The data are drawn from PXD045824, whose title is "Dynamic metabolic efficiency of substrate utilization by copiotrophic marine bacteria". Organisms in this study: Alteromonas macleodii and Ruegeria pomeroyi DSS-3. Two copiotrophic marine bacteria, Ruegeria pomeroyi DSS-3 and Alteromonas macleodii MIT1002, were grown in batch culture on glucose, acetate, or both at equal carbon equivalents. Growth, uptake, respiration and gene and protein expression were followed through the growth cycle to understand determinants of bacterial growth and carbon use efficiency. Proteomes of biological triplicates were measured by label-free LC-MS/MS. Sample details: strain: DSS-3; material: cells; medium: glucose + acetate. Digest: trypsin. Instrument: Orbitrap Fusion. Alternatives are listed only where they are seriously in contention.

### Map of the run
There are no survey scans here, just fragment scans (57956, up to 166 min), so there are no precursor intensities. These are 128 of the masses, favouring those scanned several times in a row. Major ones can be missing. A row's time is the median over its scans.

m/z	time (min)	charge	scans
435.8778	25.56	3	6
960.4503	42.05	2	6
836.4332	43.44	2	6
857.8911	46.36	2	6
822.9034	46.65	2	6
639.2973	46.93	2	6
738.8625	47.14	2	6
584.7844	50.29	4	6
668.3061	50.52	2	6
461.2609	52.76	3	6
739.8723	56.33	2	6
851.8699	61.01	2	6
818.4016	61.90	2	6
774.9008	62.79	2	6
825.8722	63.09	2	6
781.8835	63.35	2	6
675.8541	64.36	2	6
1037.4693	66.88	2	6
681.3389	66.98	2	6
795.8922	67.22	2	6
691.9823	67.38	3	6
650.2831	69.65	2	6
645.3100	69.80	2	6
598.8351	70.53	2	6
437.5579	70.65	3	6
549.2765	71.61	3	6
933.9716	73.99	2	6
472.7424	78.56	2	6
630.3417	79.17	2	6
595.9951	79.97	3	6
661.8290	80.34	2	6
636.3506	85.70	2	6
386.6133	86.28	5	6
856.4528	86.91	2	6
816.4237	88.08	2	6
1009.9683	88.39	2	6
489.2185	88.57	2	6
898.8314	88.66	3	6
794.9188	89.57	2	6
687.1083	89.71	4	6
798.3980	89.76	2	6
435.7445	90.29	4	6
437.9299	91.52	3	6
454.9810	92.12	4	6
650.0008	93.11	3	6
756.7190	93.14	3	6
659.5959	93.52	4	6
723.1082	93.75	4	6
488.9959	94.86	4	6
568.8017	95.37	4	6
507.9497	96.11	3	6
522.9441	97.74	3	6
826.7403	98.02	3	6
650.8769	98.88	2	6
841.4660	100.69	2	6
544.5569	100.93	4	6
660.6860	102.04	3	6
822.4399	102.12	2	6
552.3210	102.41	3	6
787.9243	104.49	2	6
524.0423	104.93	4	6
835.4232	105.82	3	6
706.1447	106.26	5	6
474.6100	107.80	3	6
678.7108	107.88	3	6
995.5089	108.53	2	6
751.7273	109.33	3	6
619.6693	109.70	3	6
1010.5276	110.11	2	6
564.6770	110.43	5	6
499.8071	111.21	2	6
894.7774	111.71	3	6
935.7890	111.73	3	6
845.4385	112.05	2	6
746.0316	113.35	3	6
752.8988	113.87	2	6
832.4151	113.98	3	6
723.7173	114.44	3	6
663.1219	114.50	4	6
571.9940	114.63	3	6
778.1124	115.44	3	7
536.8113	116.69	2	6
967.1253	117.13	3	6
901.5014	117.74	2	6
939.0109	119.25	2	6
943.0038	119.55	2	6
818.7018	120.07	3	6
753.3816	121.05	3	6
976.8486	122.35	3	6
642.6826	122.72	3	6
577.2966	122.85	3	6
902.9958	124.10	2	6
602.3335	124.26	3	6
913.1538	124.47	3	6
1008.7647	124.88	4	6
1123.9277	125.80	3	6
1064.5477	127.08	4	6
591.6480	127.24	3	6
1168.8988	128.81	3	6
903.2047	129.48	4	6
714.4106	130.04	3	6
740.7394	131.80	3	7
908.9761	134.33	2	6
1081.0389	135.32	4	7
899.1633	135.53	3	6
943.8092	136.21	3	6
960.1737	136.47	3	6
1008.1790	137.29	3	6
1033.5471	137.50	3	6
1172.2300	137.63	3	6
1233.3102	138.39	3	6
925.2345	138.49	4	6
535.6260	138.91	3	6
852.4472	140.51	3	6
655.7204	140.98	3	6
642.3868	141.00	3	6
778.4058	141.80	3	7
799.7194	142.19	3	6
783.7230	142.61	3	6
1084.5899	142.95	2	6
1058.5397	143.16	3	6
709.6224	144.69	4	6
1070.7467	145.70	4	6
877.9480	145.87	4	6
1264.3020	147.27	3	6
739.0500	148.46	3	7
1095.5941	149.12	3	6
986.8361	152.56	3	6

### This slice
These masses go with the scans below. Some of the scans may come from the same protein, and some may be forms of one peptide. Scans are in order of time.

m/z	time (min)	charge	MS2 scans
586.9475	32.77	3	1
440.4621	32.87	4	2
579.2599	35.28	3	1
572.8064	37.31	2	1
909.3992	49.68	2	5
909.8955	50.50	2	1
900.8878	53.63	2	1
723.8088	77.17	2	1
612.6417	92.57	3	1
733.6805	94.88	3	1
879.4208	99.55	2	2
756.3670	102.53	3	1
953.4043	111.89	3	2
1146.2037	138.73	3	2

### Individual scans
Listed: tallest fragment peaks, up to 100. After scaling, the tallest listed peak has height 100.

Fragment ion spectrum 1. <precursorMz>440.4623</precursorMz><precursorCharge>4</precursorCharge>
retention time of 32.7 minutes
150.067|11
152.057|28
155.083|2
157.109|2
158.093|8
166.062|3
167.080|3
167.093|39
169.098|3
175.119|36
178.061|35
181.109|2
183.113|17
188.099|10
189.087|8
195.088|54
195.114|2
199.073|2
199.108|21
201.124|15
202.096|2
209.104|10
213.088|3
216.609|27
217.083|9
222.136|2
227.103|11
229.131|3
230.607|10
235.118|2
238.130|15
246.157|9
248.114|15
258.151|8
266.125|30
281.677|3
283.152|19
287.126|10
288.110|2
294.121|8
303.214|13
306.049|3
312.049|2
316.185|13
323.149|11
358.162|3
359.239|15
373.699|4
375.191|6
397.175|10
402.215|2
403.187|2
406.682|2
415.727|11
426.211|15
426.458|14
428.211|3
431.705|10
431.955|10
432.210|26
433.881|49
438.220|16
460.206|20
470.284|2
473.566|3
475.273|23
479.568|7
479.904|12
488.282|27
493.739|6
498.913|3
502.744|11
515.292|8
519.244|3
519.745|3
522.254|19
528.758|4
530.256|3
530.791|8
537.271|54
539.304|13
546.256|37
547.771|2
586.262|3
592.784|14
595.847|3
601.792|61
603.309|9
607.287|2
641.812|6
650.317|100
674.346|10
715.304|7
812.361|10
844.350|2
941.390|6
Fragment matches: {"157.109": "y1-H2O", "158.093": "y1-NH3", "167.093": "a2", "175.119": "y1", "181.109": "int HA-CO", "195.088": "b2", "199.108": "int PE-CO", "209.104": "int HA", "227.103": "int PE", "229.131": "y2-NH3", "230.607": "b5 2+", "235.118": "int HP", "238.130": "a3", "246.157": "y2", "248.114": "b3-H2O", "266.125": "b3", "323.149": "b4", "358.162": "int DEL", "359.239": "y3", "403.187": "int HAGH", "415.727": "y7 2+", "426.211": "y15 4+", "426.458": "y15 4+ isotope", "432.210": "a5", "433.881": "y11 3+", "460.206": "b5", "479.568": "y12 3+", "479.904": "y12 3+ isotope", "488.282": "y4", "522.254": "y14 3+", "528.758": "y9-NH3 2+", "537.271": "y9 2+", "592.784": "y10-H2O 2+", "601.792": "y10 2+", "603.309": "y5", "641.812": "y11-NH3 2+", "650.317": "y11 2+", "674.346": "y6"}
Putative peptide: GHAGHPENERADELAR (0.99)
From: Ribonuclease H (rnhA, Q5LNJ2)

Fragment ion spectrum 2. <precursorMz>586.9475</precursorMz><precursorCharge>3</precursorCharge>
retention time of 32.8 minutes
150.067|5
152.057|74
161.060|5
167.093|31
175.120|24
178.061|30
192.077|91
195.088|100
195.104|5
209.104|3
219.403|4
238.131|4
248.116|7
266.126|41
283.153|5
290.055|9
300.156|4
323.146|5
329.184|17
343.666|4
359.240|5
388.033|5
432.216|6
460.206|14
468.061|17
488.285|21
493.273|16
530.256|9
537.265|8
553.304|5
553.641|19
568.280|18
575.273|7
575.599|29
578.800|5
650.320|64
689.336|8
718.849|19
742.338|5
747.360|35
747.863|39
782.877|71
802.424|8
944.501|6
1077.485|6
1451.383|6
Same neutral mass as scan 1, in a different charge state and at about the same time. The peaks in common include scan 1's b2, b3, b4, b5, y1, y3, y4 and y11 2+.
Fragment matches: {"167.093": "a2", "175.120": "y1", "195.088": "b2", "209.104": "int HA", "238.131": "a3", "248.116": "b3-H2O", "266.126": "b3", "323.146": "b4", "359.240": "y3", "460.206": "b5", "488.285": "y4", "650.320": "y11 2+", "718.849": "y12 2+", "747.360": "y13 2+", "747.863": "y13 2+ isotope", "782.877": "y14 2+"}
Putative peptide: GHAGHPENERADELAR (0.99)
From: Ribonuclease H (rnhA, Q5LNJ2)

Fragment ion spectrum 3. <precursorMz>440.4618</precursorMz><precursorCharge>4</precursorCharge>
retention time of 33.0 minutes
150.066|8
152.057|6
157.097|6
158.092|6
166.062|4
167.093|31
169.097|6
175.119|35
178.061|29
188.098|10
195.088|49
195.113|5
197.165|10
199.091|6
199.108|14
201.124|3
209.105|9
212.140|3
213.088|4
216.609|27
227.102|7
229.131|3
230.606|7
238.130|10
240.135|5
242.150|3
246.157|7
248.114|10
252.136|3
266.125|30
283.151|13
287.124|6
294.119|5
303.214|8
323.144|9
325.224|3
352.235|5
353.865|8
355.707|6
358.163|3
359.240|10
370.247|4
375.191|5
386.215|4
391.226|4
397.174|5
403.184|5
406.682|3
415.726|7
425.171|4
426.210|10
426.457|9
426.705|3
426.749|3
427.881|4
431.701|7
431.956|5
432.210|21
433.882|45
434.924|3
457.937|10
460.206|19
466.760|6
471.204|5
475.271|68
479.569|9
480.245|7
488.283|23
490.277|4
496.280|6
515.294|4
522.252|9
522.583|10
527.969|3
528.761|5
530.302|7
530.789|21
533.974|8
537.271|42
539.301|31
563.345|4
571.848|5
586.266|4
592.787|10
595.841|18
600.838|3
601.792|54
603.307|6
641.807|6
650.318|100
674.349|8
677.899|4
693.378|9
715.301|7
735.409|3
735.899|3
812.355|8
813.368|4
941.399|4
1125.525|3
Same precursor as scan 1 and at about the same time. The peaks in common include scan 1's y7 2+, y9 2+, y10 2+, y11 2+, y11 3+, y12 3+, y14 3+ and y15 4+.
Fragment matches: {"158.092": "y1-NH3", "167.093": "a2", "175.119": "y1", "195.088": "b2", "199.108": "int PE-CO", "209.105": "int HA", "227.102": "int PE", "229.131": "y2-NH3", "230.606": "b5 2+", "238.130": "a3", "246.157": "y2", "248.114": "b3-H2O", "266.125": "b3", "323.144": "b4", "358.163": "int DEL", "359.240": "y3", "403.184": "int HAGH", "415.726": "y7 2+", "426.210": "y15 4+", "426.457": "y15 4+ isotope", "426.705": "y15 4+ 2nd isotope", "432.210": "a5", "433.882": "y11 3+", "460.206": "b5", "479.569": "y12 3+", "480.245": "y8 2+", "488.283": "y4", "522.252": "y14 3+", "522.583": "y14 3+ isotope", "528.761": "y9-NH3 2+", "537.271": "y9 2+", "592.787": "y10-H2O 2+", "601.792": "y10 2+", "603.307": "y5", "641.807": "y11-NH3 2+", "650.318": "y11 2+", "674.349": "y6"}
Putative peptide: GHAGHPENERADELAR (0.99)
From: Ribonuclease H (rnhA, Q5LNJ2)

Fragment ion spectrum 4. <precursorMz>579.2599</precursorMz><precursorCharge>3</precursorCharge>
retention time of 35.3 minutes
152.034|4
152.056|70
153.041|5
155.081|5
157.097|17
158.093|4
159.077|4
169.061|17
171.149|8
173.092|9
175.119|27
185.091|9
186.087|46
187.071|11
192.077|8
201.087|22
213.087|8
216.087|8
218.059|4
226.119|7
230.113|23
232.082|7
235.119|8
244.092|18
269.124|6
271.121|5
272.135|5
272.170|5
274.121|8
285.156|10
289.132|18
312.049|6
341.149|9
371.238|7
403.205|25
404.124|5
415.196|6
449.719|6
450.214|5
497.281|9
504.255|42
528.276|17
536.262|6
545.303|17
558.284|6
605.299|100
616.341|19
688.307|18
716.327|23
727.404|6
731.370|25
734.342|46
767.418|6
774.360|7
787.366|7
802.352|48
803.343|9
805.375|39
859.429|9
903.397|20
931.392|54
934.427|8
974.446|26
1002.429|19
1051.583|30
Fragment matches: {"158.093": "y1-NH3", "159.077": "int GE-CO", "169.061": "int GE-H2O", "173.092": "int EA-CO", "175.119": "y1", "187.071": "int GE", "201.087": "int EA", "218.059": "int C[Carbamidomethyl]G", "244.092": "int GGE", "269.124": "b2-NH3", "272.135": "y2-NH3", "274.121": "int LC[Carbamidomethyl]", "403.205": "y3", "404.124": "int C[Carbamidomethyl]GGE", "415.196": "b3", "504.255": "y4", "528.276": "b4", "605.299": "y5", "688.307": "b5", "716.327": "y6-H2O", "734.342": "y6", "774.360": "a7", "787.366": "y7-H2O", "802.352": "b7", "805.375": "y7", "903.397": "a8", "931.392": "b8", "934.427": "y8", "1002.429": "b9"}
Putative peptide: ERELC[Carbamidomethyl]GGEAETTNNR (0.99)
From: Ribonuclease H (rnhA, Q5LNJ2)
Further peaks fit a co-eluting peptide: SPDQDASSPVR, 2+, precursor 579.77. Ions: b2 185.091, y3 371.238, y5 545.303, y6 616.341, y7 731.370, y8 859.429

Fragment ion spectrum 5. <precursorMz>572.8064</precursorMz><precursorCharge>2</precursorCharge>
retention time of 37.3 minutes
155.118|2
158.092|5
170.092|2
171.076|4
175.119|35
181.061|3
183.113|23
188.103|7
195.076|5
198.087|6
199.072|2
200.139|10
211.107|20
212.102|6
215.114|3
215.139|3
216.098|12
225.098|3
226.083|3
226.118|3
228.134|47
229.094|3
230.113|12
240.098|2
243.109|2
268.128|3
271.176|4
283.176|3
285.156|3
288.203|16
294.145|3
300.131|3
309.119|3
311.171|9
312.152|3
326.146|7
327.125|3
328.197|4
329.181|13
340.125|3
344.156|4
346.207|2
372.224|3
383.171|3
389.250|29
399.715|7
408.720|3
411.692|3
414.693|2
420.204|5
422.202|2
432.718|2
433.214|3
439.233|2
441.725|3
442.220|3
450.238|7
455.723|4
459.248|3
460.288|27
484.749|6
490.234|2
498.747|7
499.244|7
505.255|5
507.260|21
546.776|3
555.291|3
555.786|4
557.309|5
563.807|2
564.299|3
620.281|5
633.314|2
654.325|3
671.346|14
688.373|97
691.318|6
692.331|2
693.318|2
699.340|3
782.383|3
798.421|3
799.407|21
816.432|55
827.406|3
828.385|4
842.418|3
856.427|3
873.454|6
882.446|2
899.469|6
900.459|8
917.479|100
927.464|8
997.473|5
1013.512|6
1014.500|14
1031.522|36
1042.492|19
Fragment matches: {"158.092": "y1-NH3", "175.119": "y1", "188.103": "int NT-CO", "198.087": "int NT-H2O", "200.139": "a2", "211.107": "b2-NH3", "212.102": "int TQ-H2O", "215.114": "int QN-CO", "215.139": "int TL", "216.098": "int NT", "228.134": "b2", "229.094": "int NN", "230.113": "int TQ", "243.109": "int QN", "271.176": "y2-NH3", "288.203": "y2", "300.131": "int NNA", "311.171": "b3-H2O", "312.152": "b3-NH3", "326.146": "int NTQ-H2O", "329.181": "b3", "344.156": "int NTQ", "372.224": "y3-NH3", "389.250": "y3", "399.715": "y7-H2O 2+", "408.720": "y7 2+", "439.233": "b4-H2O", "450.238": "y8-H2O 2+", "460.288": "y4", "507.260": "y9-H2O 2+", "557.309": "y5-NH3", "563.807": "precursor-H2O 2+", "564.299": "precursor-NH3 2+", "671.346": "y6-NH3", "688.373": "y6", "798.421": "y7-H2O", "799.407": "y7-NH3", "816.432": "y7", "899.469": "y8-H2O", "900.459": "y8-NH3", "917.479": "y8", "1013.512": "y9-H2O", "1014.500": "y9-NH3", "1031.522": "y9"}
Putative peptide: INTQNNATLR (0.99)
From: Uncharacterized protein (SPO1272, Q5LTY8)

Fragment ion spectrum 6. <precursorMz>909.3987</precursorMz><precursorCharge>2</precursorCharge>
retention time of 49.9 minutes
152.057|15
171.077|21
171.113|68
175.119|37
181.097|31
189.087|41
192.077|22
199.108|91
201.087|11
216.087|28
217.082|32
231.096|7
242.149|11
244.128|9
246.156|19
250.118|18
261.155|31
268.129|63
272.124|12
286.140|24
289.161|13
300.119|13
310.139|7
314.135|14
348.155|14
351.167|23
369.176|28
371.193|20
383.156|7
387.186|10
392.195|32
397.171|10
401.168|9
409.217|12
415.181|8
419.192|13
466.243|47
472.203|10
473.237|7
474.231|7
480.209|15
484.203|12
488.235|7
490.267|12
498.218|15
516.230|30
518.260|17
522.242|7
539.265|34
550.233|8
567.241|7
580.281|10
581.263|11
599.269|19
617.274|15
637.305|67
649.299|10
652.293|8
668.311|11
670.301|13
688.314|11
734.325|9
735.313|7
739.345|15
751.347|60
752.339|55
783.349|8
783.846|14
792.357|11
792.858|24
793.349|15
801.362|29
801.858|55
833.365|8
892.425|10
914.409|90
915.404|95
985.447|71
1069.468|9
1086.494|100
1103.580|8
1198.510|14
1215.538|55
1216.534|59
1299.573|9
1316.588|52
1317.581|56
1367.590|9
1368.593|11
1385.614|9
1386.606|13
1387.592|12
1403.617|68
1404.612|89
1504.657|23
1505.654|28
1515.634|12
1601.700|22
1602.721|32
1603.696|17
Fragment matches: {"171.113": "int PT-CO", "175.119": "y1", "181.097": "int PT-H2O", "189.087": "a2", "199.108": "int PT", "217.082": "b2", "231.096": "int TE", "246.156": "y2", "286.140": "a3", "314.135": "b3", "387.186": "a4", "392.195": "y3-NH3", "397.171": "b4-H2O", "409.217": "y3", "415.181": "b4", "466.243": "y4", "484.203": "b5-H2O", "516.230": "int PTSTE", "580.281": "y5", "599.269": "y11-H2O 2+", "617.274": "int PTSTET", "637.305": "y6", "734.325": "y7-NH3", "751.347": "y7", "792.357": "y15-H2O 2+", "801.362": "y15 2+", "801.858": "y15 2+ isotope", "914.409": "y8", "985.447": "y9", "1069.468": "y10-NH3", "1086.494": "y10", "1198.510": "y11-NH3", "1215.538": "y11", "1216.534": "y11 isotope", "1316.588": "y12", "1317.581": "y12 isotope", "1385.614": "y13-H2O", "1386.606": "y13-H2O isotope", "1403.617": "y13", "1404.612": "y13 isotope", "1504.657": "y14", "1505.654": "y14 isotope"}
Putative peptide: SEPTSTETAYNGNGYAR (0.99)
From: Uncharacterized protein (SPO1272, Q5LTY8)

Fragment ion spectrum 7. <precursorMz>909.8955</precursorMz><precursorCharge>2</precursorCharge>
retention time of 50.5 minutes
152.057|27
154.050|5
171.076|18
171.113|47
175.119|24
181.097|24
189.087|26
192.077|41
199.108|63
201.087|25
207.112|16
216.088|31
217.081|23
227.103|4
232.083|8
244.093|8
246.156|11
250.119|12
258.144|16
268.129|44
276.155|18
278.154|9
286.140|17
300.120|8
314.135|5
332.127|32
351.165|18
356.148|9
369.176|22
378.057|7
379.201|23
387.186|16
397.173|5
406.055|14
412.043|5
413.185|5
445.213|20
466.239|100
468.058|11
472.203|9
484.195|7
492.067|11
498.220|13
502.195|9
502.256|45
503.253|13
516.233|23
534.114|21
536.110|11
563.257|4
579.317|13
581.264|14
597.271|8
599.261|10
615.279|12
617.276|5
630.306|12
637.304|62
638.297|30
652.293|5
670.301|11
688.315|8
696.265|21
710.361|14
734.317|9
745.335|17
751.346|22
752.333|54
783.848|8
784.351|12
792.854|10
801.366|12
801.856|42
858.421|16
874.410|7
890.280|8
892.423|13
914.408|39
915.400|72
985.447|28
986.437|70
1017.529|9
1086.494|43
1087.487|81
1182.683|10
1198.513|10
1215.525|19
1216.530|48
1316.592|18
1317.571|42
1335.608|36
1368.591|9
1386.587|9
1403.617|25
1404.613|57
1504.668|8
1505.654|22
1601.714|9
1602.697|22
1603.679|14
Relative to scan 6, the neutral mass is about 0.99 Da heavier. Recurring here: scan 6's b2, b3, y1, y2, y4 and y6. Shifted by that mass: scan 6's y7 to 752.333, y8 to 915.400, y9 to 986.437, y10 to 1087.487, y11 to 1216.530.
Fragment matches: {"175.119": "y1", "189.087": "a2", "217.081": "b2", "246.156": "y2", "286.140": "a3", "314.135": "b3", "387.186": "int PTST", "397.173": "b4-H2O", "466.239": "y4", "484.195": "b5-H2O", "516.233": "int PTSTE", "563.257": "y5-NH3", "617.276": "int PTSTET", "637.304": "y6", "752.333": "y7", "792.854": "y15-H2O 2+", "801.856": "y15 2+", "915.400": "y8", "986.437": "y9", "1087.487": "y10", "1198.513": "y11-H2O", "1216.530": "y11", "1317.571": "y12", "1386.587": "y13-H2O", "1404.613": "y13", "1505.654": "y14", "1602.697": "y15"}
Putative peptide: SEPTSTETAYN[Deamidated]GNGYAR (0.55) / SEPTSTETAYNGN[Deamidated]GYAR (0.40)
These differ only in where the modification sits.
From: Uncharacterized protein (SPO1272, Q5LTY8)

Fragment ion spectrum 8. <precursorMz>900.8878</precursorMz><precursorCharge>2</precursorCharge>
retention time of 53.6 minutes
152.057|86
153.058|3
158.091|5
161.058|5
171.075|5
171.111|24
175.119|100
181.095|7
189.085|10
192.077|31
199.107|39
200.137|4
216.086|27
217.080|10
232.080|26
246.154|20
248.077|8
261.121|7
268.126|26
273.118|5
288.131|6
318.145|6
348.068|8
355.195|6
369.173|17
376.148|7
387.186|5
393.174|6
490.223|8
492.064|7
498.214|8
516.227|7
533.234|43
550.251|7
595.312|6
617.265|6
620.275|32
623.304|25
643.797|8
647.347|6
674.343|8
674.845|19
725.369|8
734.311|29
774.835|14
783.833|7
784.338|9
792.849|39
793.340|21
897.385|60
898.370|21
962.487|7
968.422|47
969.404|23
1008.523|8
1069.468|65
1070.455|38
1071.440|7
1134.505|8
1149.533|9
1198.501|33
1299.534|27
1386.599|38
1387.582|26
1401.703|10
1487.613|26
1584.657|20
Compared with scan 6, the neutral mass is about 17.02 Da lighter. The peaks in common include scan 6's b2, y1 and y2. Shifted by that mass: scan 6's y6 to 620.275, y7 to 734.311, y8 to 897.385, y9 to 968.422, y10 to 1069.468.
Fragment matches: {"158.091": "y1-NH3", "171.111": "int PT-CO", "175.119": "y1", "181.095": "int PT-H2O", "189.085": "a2", "199.107": "int PT", "217.080": "b2", "246.154": "y2", "387.186": "int PTST", "516.227": "int PTSTE", "620.275": "y6", "734.311": "y7", "783.833": "y15-H2O 2+", "784.338": "y15-NH3 2+", "792.849": "y15 2+", "897.385": "y8", "968.422": "y9", "1069.468": "y10", "1198.501": "y11", "1299.534": "y12", "1386.599": "y13", "1487.613": "y14", "1584.657": "y15"}
Putative peptide: SEPTSTETAYNGN[Ammonia-loss]GYAR (0.65)
From: Uncharacterized protein (SPO1272, Q5LTY8), if the peptide is right

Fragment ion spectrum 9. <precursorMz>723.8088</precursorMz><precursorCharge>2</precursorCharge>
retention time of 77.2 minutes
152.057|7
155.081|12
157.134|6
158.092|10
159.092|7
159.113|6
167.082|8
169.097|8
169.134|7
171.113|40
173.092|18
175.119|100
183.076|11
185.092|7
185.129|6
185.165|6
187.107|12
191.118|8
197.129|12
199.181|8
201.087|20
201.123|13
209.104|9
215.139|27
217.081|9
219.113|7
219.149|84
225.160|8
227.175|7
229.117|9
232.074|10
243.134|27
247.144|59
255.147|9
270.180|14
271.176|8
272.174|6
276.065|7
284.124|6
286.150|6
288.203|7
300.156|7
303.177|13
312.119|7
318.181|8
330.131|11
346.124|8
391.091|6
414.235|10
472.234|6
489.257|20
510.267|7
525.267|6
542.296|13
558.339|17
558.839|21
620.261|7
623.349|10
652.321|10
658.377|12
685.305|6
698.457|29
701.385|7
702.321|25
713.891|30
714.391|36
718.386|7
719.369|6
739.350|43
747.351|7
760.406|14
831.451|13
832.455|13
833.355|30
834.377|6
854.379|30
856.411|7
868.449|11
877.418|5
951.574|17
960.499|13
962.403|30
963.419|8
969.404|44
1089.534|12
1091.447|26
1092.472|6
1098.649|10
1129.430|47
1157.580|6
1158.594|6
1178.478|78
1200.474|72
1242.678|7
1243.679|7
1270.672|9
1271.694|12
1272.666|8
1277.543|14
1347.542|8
Fragment matches: {"158.092": "y1-NH3", "159.092": "imm W", "175.119": "y1", "219.149": "a2", "247.144": "b2", "286.150": "y2-NH3", "303.177": "y2", "318.181": "b3", "391.091": "int C[Carbamidomethyl]DD", "472.234": "y3-NH3", "489.257": "y3", "652.321": "y4", "739.350": "y5", "854.379": "y6", "969.404": "y7", "1129.430": "y8", "1200.474": "y9", "1347.542": "y10"}
Putative peptide: VFAC[Carbamidomethyl]DDSYWQR (0.99)
From: Glycosyl transferase, group 2 family protein (SPO1444, Q5LTH0)

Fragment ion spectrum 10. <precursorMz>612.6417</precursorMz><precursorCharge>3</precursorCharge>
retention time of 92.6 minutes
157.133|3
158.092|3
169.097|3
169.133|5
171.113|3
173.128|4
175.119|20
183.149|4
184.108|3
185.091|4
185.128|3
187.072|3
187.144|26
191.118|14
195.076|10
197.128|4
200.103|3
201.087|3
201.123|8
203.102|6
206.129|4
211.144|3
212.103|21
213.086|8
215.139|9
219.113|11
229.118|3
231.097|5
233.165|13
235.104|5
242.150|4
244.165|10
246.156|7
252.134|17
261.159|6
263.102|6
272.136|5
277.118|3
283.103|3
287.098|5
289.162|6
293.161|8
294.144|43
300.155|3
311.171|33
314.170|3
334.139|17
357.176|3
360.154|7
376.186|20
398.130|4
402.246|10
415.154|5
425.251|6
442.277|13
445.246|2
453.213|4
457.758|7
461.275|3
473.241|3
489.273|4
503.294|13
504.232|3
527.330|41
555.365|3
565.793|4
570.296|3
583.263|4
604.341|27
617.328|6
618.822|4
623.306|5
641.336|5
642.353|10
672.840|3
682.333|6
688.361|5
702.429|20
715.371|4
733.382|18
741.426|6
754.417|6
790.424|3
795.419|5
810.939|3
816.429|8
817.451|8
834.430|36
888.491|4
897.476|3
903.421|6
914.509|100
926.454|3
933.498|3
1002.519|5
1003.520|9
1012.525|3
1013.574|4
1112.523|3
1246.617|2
Fragment matches: {"158.092": "y1-NH3", "175.119": "y1", "233.165": "a2", "261.159": "b2", "272.136": "y2-NH3", "287.098": "int GND", "289.162": "y2", "357.176": "int DLQ", "376.186": "b3", "402.246": "y3", "415.154": "int QGND", "461.275": "a4", "489.273": "b4", "503.294": "y4", "604.341": "y5", "617.328": "b5", "715.371": "y6-H2O", "733.382": "y6", "834.430": "y7", "903.421": "b8", "933.498": "y8"}
Putative peptide: IFDLQGNDVTETTLNR (0.99)
From: Uncharacterized protein (SPO1272, Q5LTY8)
Further peaks fit a co-eluting peptide: NPVPDFIPVAR, 2+, precursor 612.84. Ions: b2 212.103, y2 246.156, b3 311.171, y4 442.277, y5 555.365, y6 702.429, y7 817.451, y8 914.509, y9 1013.574

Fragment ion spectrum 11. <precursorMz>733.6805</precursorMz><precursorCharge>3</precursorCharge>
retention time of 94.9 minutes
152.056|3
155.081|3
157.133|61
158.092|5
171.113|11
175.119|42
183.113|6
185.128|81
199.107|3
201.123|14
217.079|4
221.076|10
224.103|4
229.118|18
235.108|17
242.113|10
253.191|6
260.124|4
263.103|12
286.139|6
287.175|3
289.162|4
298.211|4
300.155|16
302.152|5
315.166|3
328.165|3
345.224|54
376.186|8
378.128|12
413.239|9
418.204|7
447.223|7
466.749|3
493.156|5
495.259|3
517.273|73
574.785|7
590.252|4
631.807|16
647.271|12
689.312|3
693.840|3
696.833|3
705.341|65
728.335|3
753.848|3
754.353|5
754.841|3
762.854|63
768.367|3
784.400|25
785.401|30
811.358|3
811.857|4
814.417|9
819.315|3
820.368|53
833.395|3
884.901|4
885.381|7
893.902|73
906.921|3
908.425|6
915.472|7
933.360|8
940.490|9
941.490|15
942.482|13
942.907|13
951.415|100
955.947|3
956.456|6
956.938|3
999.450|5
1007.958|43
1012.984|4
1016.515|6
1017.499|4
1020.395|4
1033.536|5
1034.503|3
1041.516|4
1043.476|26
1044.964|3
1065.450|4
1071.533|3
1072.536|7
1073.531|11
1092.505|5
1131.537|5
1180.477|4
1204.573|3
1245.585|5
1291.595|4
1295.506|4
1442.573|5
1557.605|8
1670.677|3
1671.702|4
Fragment matches: {"157.133": "a2", "158.092": "y1-NH3", "171.113": "int AV", "175.119": "y1", "185.128": "b2", "201.123": "int ID-CO", "229.118": "int ID", "235.108": "int DF-CO", "242.113": "int TTG-H2O", "260.124": "int TTG", "263.103": "int DF", "286.139": "int DAV", "298.211": "b3", "300.155": "int AID", "345.224": "y3", "376.186": "int IDF", "378.128": "int DFD", "413.239": "b4", "447.223": "int AIDF", "466.749": "y9 2+", "493.156": "int DFDD", "517.273": "y5", "574.785": "y11 2+", "631.807": "y12 2+", "696.833": "y13-NH3 2+", "705.341": "y13 2+", "753.848": "y14-H2O 2+", "762.854": "y14 2+", "811.358": "y15-H2O 2+", "811.857": "y15-NH3 2+", "814.417": "y8-NH3", "820.368": "y15 2+", "884.901": "y16-H2O 2+", "885.381": "y16-NH3 2+", "893.902": "y16 2+", "942.907": "y17-NH3 2+", "951.415": "y17 2+", "999.450": "y18-NH3 2+", "1007.958": "y18 2+", "1016.515": "y10-NH3", "1033.536": "y10", "1043.476": "y19 2+", "1131.537": "y11-NH3", "1245.585": "y12-NH3"}
Putative peptide: IAIDFDDFNDTTGTRGDAVR (0.99)
From: Uncharacterized protein (SPO1272, Q5LTY8)

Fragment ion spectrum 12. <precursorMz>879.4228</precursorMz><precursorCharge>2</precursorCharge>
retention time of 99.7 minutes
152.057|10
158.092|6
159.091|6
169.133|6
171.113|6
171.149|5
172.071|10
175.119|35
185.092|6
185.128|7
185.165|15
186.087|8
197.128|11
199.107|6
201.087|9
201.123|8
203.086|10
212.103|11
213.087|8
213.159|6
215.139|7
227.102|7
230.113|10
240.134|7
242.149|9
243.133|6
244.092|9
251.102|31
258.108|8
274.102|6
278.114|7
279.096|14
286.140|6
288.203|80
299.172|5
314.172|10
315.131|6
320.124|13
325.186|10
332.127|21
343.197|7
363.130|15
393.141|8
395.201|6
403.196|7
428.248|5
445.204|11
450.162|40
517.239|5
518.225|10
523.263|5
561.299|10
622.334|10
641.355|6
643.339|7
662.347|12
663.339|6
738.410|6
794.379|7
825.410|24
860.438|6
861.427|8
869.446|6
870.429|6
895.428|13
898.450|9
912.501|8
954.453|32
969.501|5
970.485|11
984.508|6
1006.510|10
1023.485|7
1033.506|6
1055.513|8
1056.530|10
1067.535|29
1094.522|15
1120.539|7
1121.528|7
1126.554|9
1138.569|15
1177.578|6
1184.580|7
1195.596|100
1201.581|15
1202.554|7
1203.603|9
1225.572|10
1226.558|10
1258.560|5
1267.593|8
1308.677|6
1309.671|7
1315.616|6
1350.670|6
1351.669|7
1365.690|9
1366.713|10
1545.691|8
Fragment matches: {"158.092": "y1-NH3", "171.113": "int GI", "172.071": "int NG", "175.119": "y1", "185.128": "int AL", "215.139": "int LE-CO", "242.149": "int IGA", "243.133": "int LE", "251.102": "a2", "274.102": "int TGD", "278.114": "int YN", "279.096": "b2", "286.140": "int GDI", "288.203": "y2", "299.172": "int GIGA", "314.172": "int ALE", "393.141": "b3", "450.162": "b4", "561.299": "y5", "662.347": "y6", "825.410": "y7", "954.453": "y8", "1067.535": "y9", "1138.569": "y10", "1177.578": "y11-H2O", "1195.596": "y11", "1308.677": "y12", "1309.671": "y12 isotope", "1365.690": "y13"}
Putative peptide: DYNGIGALEYTTGDIR (0.99)
From: Uncharacterized protein (SPO1272, Q5LTY8)
Further peaks fit a co-eluting peptide: VIDGFMAQTGDVQYGR, 2+, precursor 878.92. Ions: b2 213.159, y3 395.201, y4 523.263, y5 622.334, y7 794.379, y8 895.428, y9 1023.485, y10 1094.522

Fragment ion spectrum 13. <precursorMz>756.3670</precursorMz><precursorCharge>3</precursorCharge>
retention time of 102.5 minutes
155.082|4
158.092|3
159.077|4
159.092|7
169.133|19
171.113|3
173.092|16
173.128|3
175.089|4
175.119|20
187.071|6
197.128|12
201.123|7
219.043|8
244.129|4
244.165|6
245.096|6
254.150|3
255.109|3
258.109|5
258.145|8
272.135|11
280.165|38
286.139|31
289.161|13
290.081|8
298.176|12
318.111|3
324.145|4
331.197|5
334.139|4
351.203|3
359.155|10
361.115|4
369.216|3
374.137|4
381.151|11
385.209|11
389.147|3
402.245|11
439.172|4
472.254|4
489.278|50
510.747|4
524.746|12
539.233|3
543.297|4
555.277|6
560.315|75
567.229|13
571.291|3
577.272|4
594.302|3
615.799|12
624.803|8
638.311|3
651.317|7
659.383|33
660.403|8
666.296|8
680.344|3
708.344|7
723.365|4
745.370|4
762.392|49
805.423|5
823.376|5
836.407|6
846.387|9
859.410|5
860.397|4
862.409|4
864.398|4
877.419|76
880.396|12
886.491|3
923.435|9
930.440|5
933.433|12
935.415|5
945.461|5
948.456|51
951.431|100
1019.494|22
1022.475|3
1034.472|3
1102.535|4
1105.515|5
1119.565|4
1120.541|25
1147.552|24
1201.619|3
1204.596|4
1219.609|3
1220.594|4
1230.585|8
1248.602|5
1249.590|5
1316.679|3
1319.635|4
Fragment matches: {"158.092": "y1-NH3", "175.119": "y1", "272.135": "y2-NH3", "289.161": "y2", "402.245": "y3", "524.746": "b8 2+", "823.376": "b14-H2O 2+", "933.433": "b16 2+", "1105.515": "b9", "1219.609": "y11"}
Putative peptide: NRRIFDMDGNDVTETTLNR (0.30)
From: a variant or close relative of Uncharacterized protein (SPO1272, Q5LTY8), if the peptide is right

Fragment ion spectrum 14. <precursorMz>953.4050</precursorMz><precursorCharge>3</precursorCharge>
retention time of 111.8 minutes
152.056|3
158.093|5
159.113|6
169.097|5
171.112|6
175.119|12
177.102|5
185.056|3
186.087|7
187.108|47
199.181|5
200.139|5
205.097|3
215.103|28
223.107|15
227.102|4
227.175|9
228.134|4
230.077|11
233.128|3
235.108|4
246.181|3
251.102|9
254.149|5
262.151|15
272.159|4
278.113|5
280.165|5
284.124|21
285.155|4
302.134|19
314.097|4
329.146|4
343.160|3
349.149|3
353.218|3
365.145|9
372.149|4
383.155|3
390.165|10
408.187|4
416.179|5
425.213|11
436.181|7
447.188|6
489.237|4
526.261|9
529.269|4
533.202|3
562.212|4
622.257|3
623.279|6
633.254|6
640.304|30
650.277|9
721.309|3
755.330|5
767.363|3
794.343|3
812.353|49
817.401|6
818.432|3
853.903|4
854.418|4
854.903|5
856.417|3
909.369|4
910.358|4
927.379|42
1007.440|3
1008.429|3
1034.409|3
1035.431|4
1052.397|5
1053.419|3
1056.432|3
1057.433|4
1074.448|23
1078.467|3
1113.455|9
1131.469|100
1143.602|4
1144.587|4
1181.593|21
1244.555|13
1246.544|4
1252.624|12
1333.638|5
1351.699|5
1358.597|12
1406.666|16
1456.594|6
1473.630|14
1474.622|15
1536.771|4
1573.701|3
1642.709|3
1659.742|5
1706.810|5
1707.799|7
Fragment matches: {"158.093": "y1-NH3", "171.112": "int LG", "175.119": "y1", "177.102": "int GF-CO", "186.087": "int NA", "187.108": "a2", "200.139": "int NL-CO", "205.097": "int GF", "215.103": "b2", "223.107": "int SY-CO", "228.134": "int NL", "230.077": "int DN", "235.108": "int FS", "251.102": "int SY", "262.151": "y2", "278.113": "int YN", "284.124": "b3-H2O", "285.155": "int NLG", "302.134": "b3", "329.146": "int VDN", "343.160": "int DNL", "349.149": "int YNA", "365.145": "int SYN", "372.149": "int NAAD", "408.187": "y3-NH3", "416.179": "int SVDN", "425.213": "y3", "436.181": "int SYNA", "447.188": "b4-H2O", "526.261": "y4", "562.212": "b5-NH3", "623.279": "y5-NH3", "633.254": "b6-NH3", "640.304": "y5", "650.277": "b6", "721.309": "b7", "755.330": "y6", "794.343": "y7-H2O", "812.353": "y7", "909.369": "y8-H2O", "910.358": "y8-NH3", "927.379": "y8", "1034.409": "b10-H2O", "1056.432": "y9-H2O", "1074.448": "y9", "1113.455": "y10-H2O", "1131.469": "y10", "1244.555": "y11", "1358.597": "y12", "1456.594": "y13-NH3", "1473.630": "y13", "1474.622": "y13 isotope", "1642.709": "y15-NH3"}
Putative peptide: DVSYNAADDTFSVDNLGFDGDNTYSR (0.99)
From: Uncharacterized protein (SPO1272, Q5LTY8)

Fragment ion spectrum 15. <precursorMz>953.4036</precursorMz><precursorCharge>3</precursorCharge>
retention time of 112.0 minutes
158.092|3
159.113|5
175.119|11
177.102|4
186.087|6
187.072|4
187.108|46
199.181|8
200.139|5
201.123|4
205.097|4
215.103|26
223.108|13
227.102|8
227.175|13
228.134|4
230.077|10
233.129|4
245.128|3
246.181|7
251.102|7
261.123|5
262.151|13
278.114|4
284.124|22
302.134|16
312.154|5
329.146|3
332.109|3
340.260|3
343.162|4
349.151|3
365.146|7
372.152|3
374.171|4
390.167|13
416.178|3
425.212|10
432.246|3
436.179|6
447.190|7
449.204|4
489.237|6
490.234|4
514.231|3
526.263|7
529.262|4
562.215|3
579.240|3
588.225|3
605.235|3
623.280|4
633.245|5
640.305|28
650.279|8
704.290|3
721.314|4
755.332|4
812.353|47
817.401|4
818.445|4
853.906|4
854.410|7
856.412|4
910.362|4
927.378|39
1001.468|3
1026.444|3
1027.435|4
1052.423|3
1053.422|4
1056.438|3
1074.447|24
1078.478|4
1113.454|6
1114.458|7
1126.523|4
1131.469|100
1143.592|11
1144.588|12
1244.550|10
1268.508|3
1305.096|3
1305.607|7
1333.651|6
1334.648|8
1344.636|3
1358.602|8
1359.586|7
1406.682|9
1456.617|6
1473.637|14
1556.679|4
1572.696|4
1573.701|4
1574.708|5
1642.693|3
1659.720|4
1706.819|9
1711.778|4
The same precursor as scan 14 and at about the same time. Recurring here: that scan's y6, y7, y8, y9, y10, y11, y12 and y13.
Fragment matches: {"158.092": "y1-NH3", "175.119": "y1", "177.102": "int GF-CO", "186.087": "int NA", "187.072": "int AD", "187.108": "a2", "200.139": "int NL-CO", "205.097": "int GF", "215.103": "b2", "223.108": "int SY-CO", "228.134": "int NL", "230.077": "int DN", "245.128": "y2-NH3", "251.102": "int SY", "262.151": "y2", "278.114": "int YN", "284.124": "b3-H2O", "302.134": "b3", "329.146": "int VDN", "332.109": "int DDT", "343.162": "int DNL", "349.151": "int YNA", "365.146": "int SYN", "372.152": "int NAAD", "416.178": "int SVDN", "425.212": "y3", "436.179": "int SYNA", "447.190": "b4-H2O", "449.204": "int FSVD", "526.263": "y4", "562.215": "b5-NH3", "579.240": "b5", "623.280": "y5-NH3", "633.245": "b6-NH3", "640.305": "y5", "650.279": "b6", "704.290": "b7-NH3", "721.314": "b7", "755.332": "y6", "812.353": "y7", "910.362": "y8-NH3", "927.378": "y8", "1052.423": "b10", "1053.422": "b10 isotope", "1056.438": "y9-H2O", "1074.447": "y9", "1113.454": "y10-H2O", "1114.458": "y10-H2O isotope", "1131.469": "y10", "1244.550": "y11", "1268.508": "b12-H2O", "1358.602": "y12", "1473.637": "y13", "1572.696": "y14", "1573.701": "y14 isotope", "1574.708": "y14 2nd isotope", "1642.693": "y15-NH3", "1659.720": "y15"}
Putative peptide: DVSYNAADDTFSVDNLGFDGDNTYSR (0.99)
From: Uncharacterized protein (SPO1272, Q5LTY8)

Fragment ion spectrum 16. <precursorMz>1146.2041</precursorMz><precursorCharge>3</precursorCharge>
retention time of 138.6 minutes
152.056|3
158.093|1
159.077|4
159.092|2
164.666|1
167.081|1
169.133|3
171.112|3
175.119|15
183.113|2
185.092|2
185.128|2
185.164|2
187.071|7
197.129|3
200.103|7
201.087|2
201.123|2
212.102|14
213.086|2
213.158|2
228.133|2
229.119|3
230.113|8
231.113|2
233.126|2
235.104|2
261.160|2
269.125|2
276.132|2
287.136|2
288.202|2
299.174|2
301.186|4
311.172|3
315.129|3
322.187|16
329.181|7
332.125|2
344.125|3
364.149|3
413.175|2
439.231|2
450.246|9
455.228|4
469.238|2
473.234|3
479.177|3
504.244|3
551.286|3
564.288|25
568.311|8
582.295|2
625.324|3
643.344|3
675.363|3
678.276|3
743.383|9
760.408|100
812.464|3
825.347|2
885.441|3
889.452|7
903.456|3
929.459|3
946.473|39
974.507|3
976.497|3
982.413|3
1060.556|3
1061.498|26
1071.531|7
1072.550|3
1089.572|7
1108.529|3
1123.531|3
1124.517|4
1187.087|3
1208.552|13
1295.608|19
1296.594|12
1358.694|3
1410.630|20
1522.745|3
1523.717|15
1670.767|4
Fragment matches: {"158.093": "y1-NH3", "159.077": "b2", "169.133": "int PV-CO", "171.112": "int AV", "175.119": "y1", "183.113": "int SL-H2O", "187.071": "int AD", "197.129": "int PV", "200.103": "int AQ", "201.087": "int EA", "201.123": "int SL", "212.102": "b3-H2O", "228.133": "int AVG", "229.119": "int LD", "230.113": "b3", "261.160": "int FL", "276.132": "int QF", "301.186": "a4", "311.172": "b4-H2O", "315.129": "int DAQ", "322.187": "y2", "329.181": "b4", "364.149": "int YEA", "439.231": "int PVNQ", "450.246": "y3", "455.228": "b6-H2O", "473.234": "b6", "479.177": "int YEAD", "504.244": "int QFLD", "564.288": "y4", "568.311": "b7-H2O", "625.324": "b8-H2O", "643.344": "b8", "743.383": "y6-NH3", "760.408": "y6", "885.441": "b10-H2O", "889.452": "y7", "903.456": "b10", "946.473": "y8", "1061.498": "y9", "1295.608": "y11", "1410.630": "y12", "1523.717": "y13", "1670.767": "y14"}
Putative peptide: GTAVGSLGPYSVYEADAQFLDSFDGEPVNQFR (0.99)
From: Uncharacterized protein (SPO1272, Q5LTY8)

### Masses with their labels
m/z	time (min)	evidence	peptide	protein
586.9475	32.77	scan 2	GHAGHPENERADELAR	rnhA
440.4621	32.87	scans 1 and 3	GHAGHPENERADELAR	rnhA
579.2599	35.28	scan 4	ERELC[Carbamidomethyl]GGEAETTNNR	rnhA
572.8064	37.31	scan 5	INTQNNATLR	Uncharacterized protein (Q5LTY8)
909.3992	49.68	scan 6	SEPTSTETAYNGNGYAR	Uncharacterized protein (Q5LTY8)
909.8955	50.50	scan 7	SEPTSTETAYN[Deamidated]GNGYAR (site uncertain)	Uncharacterized protein (Q5LTY8)
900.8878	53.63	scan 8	SEPTSTETAYNGN[Ammonia-loss]GYAR (uncertain)	Uncharacterized protein (Q5LTY8), if the peptide is right
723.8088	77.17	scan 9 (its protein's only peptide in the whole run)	VFAC[Carbamidomethyl]DDSYWQR	Glycosyl transferase, group 2 family protein (Q5LTH0) (rests on one peptide)
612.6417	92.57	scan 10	IFDLQGNDVTETTLNR	Uncharacterized protein (Q5LTY8)
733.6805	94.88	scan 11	IAIDFDDFNDTTGTRGDAVR	Uncharacterized protein (Q5LTY8)
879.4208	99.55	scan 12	DYNGIGALEYTTGDIR	Uncharacterized protein (Q5LTY8)
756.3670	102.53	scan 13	NRRIFDMDGNDVTETTLNR (only a guess)	a variant or close relative of Uncharacterized protein (Q5LTY8), if the peptide is right
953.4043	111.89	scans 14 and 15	DVSYNAADDTFSVDNLGFDGDNTYSR	Uncharacterized protein (Q5LTY8)
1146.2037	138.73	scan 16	GTAVGSLGPYSVYEADAQFLDSFDGEPVNQFR	Uncharacterized protein (Q5LTY8)

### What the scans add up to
- Scans 1, 2, 3 and 4: 2 peptides of Ribonuclease H (rnhA, Q5LNJ2). These scans cover residues 36-50 and 127-142 of its 155 residues.
- Scans 5, 6, 7, 10, 11, 12, 14, 15 and 16: 7 peptides of Uncharacterized protein (SPO1272, Q5LTY8). These scans cover residues 93-167, 225-260 and 268-293 of its 375 residues. Scans 8 and 13 may belong here too.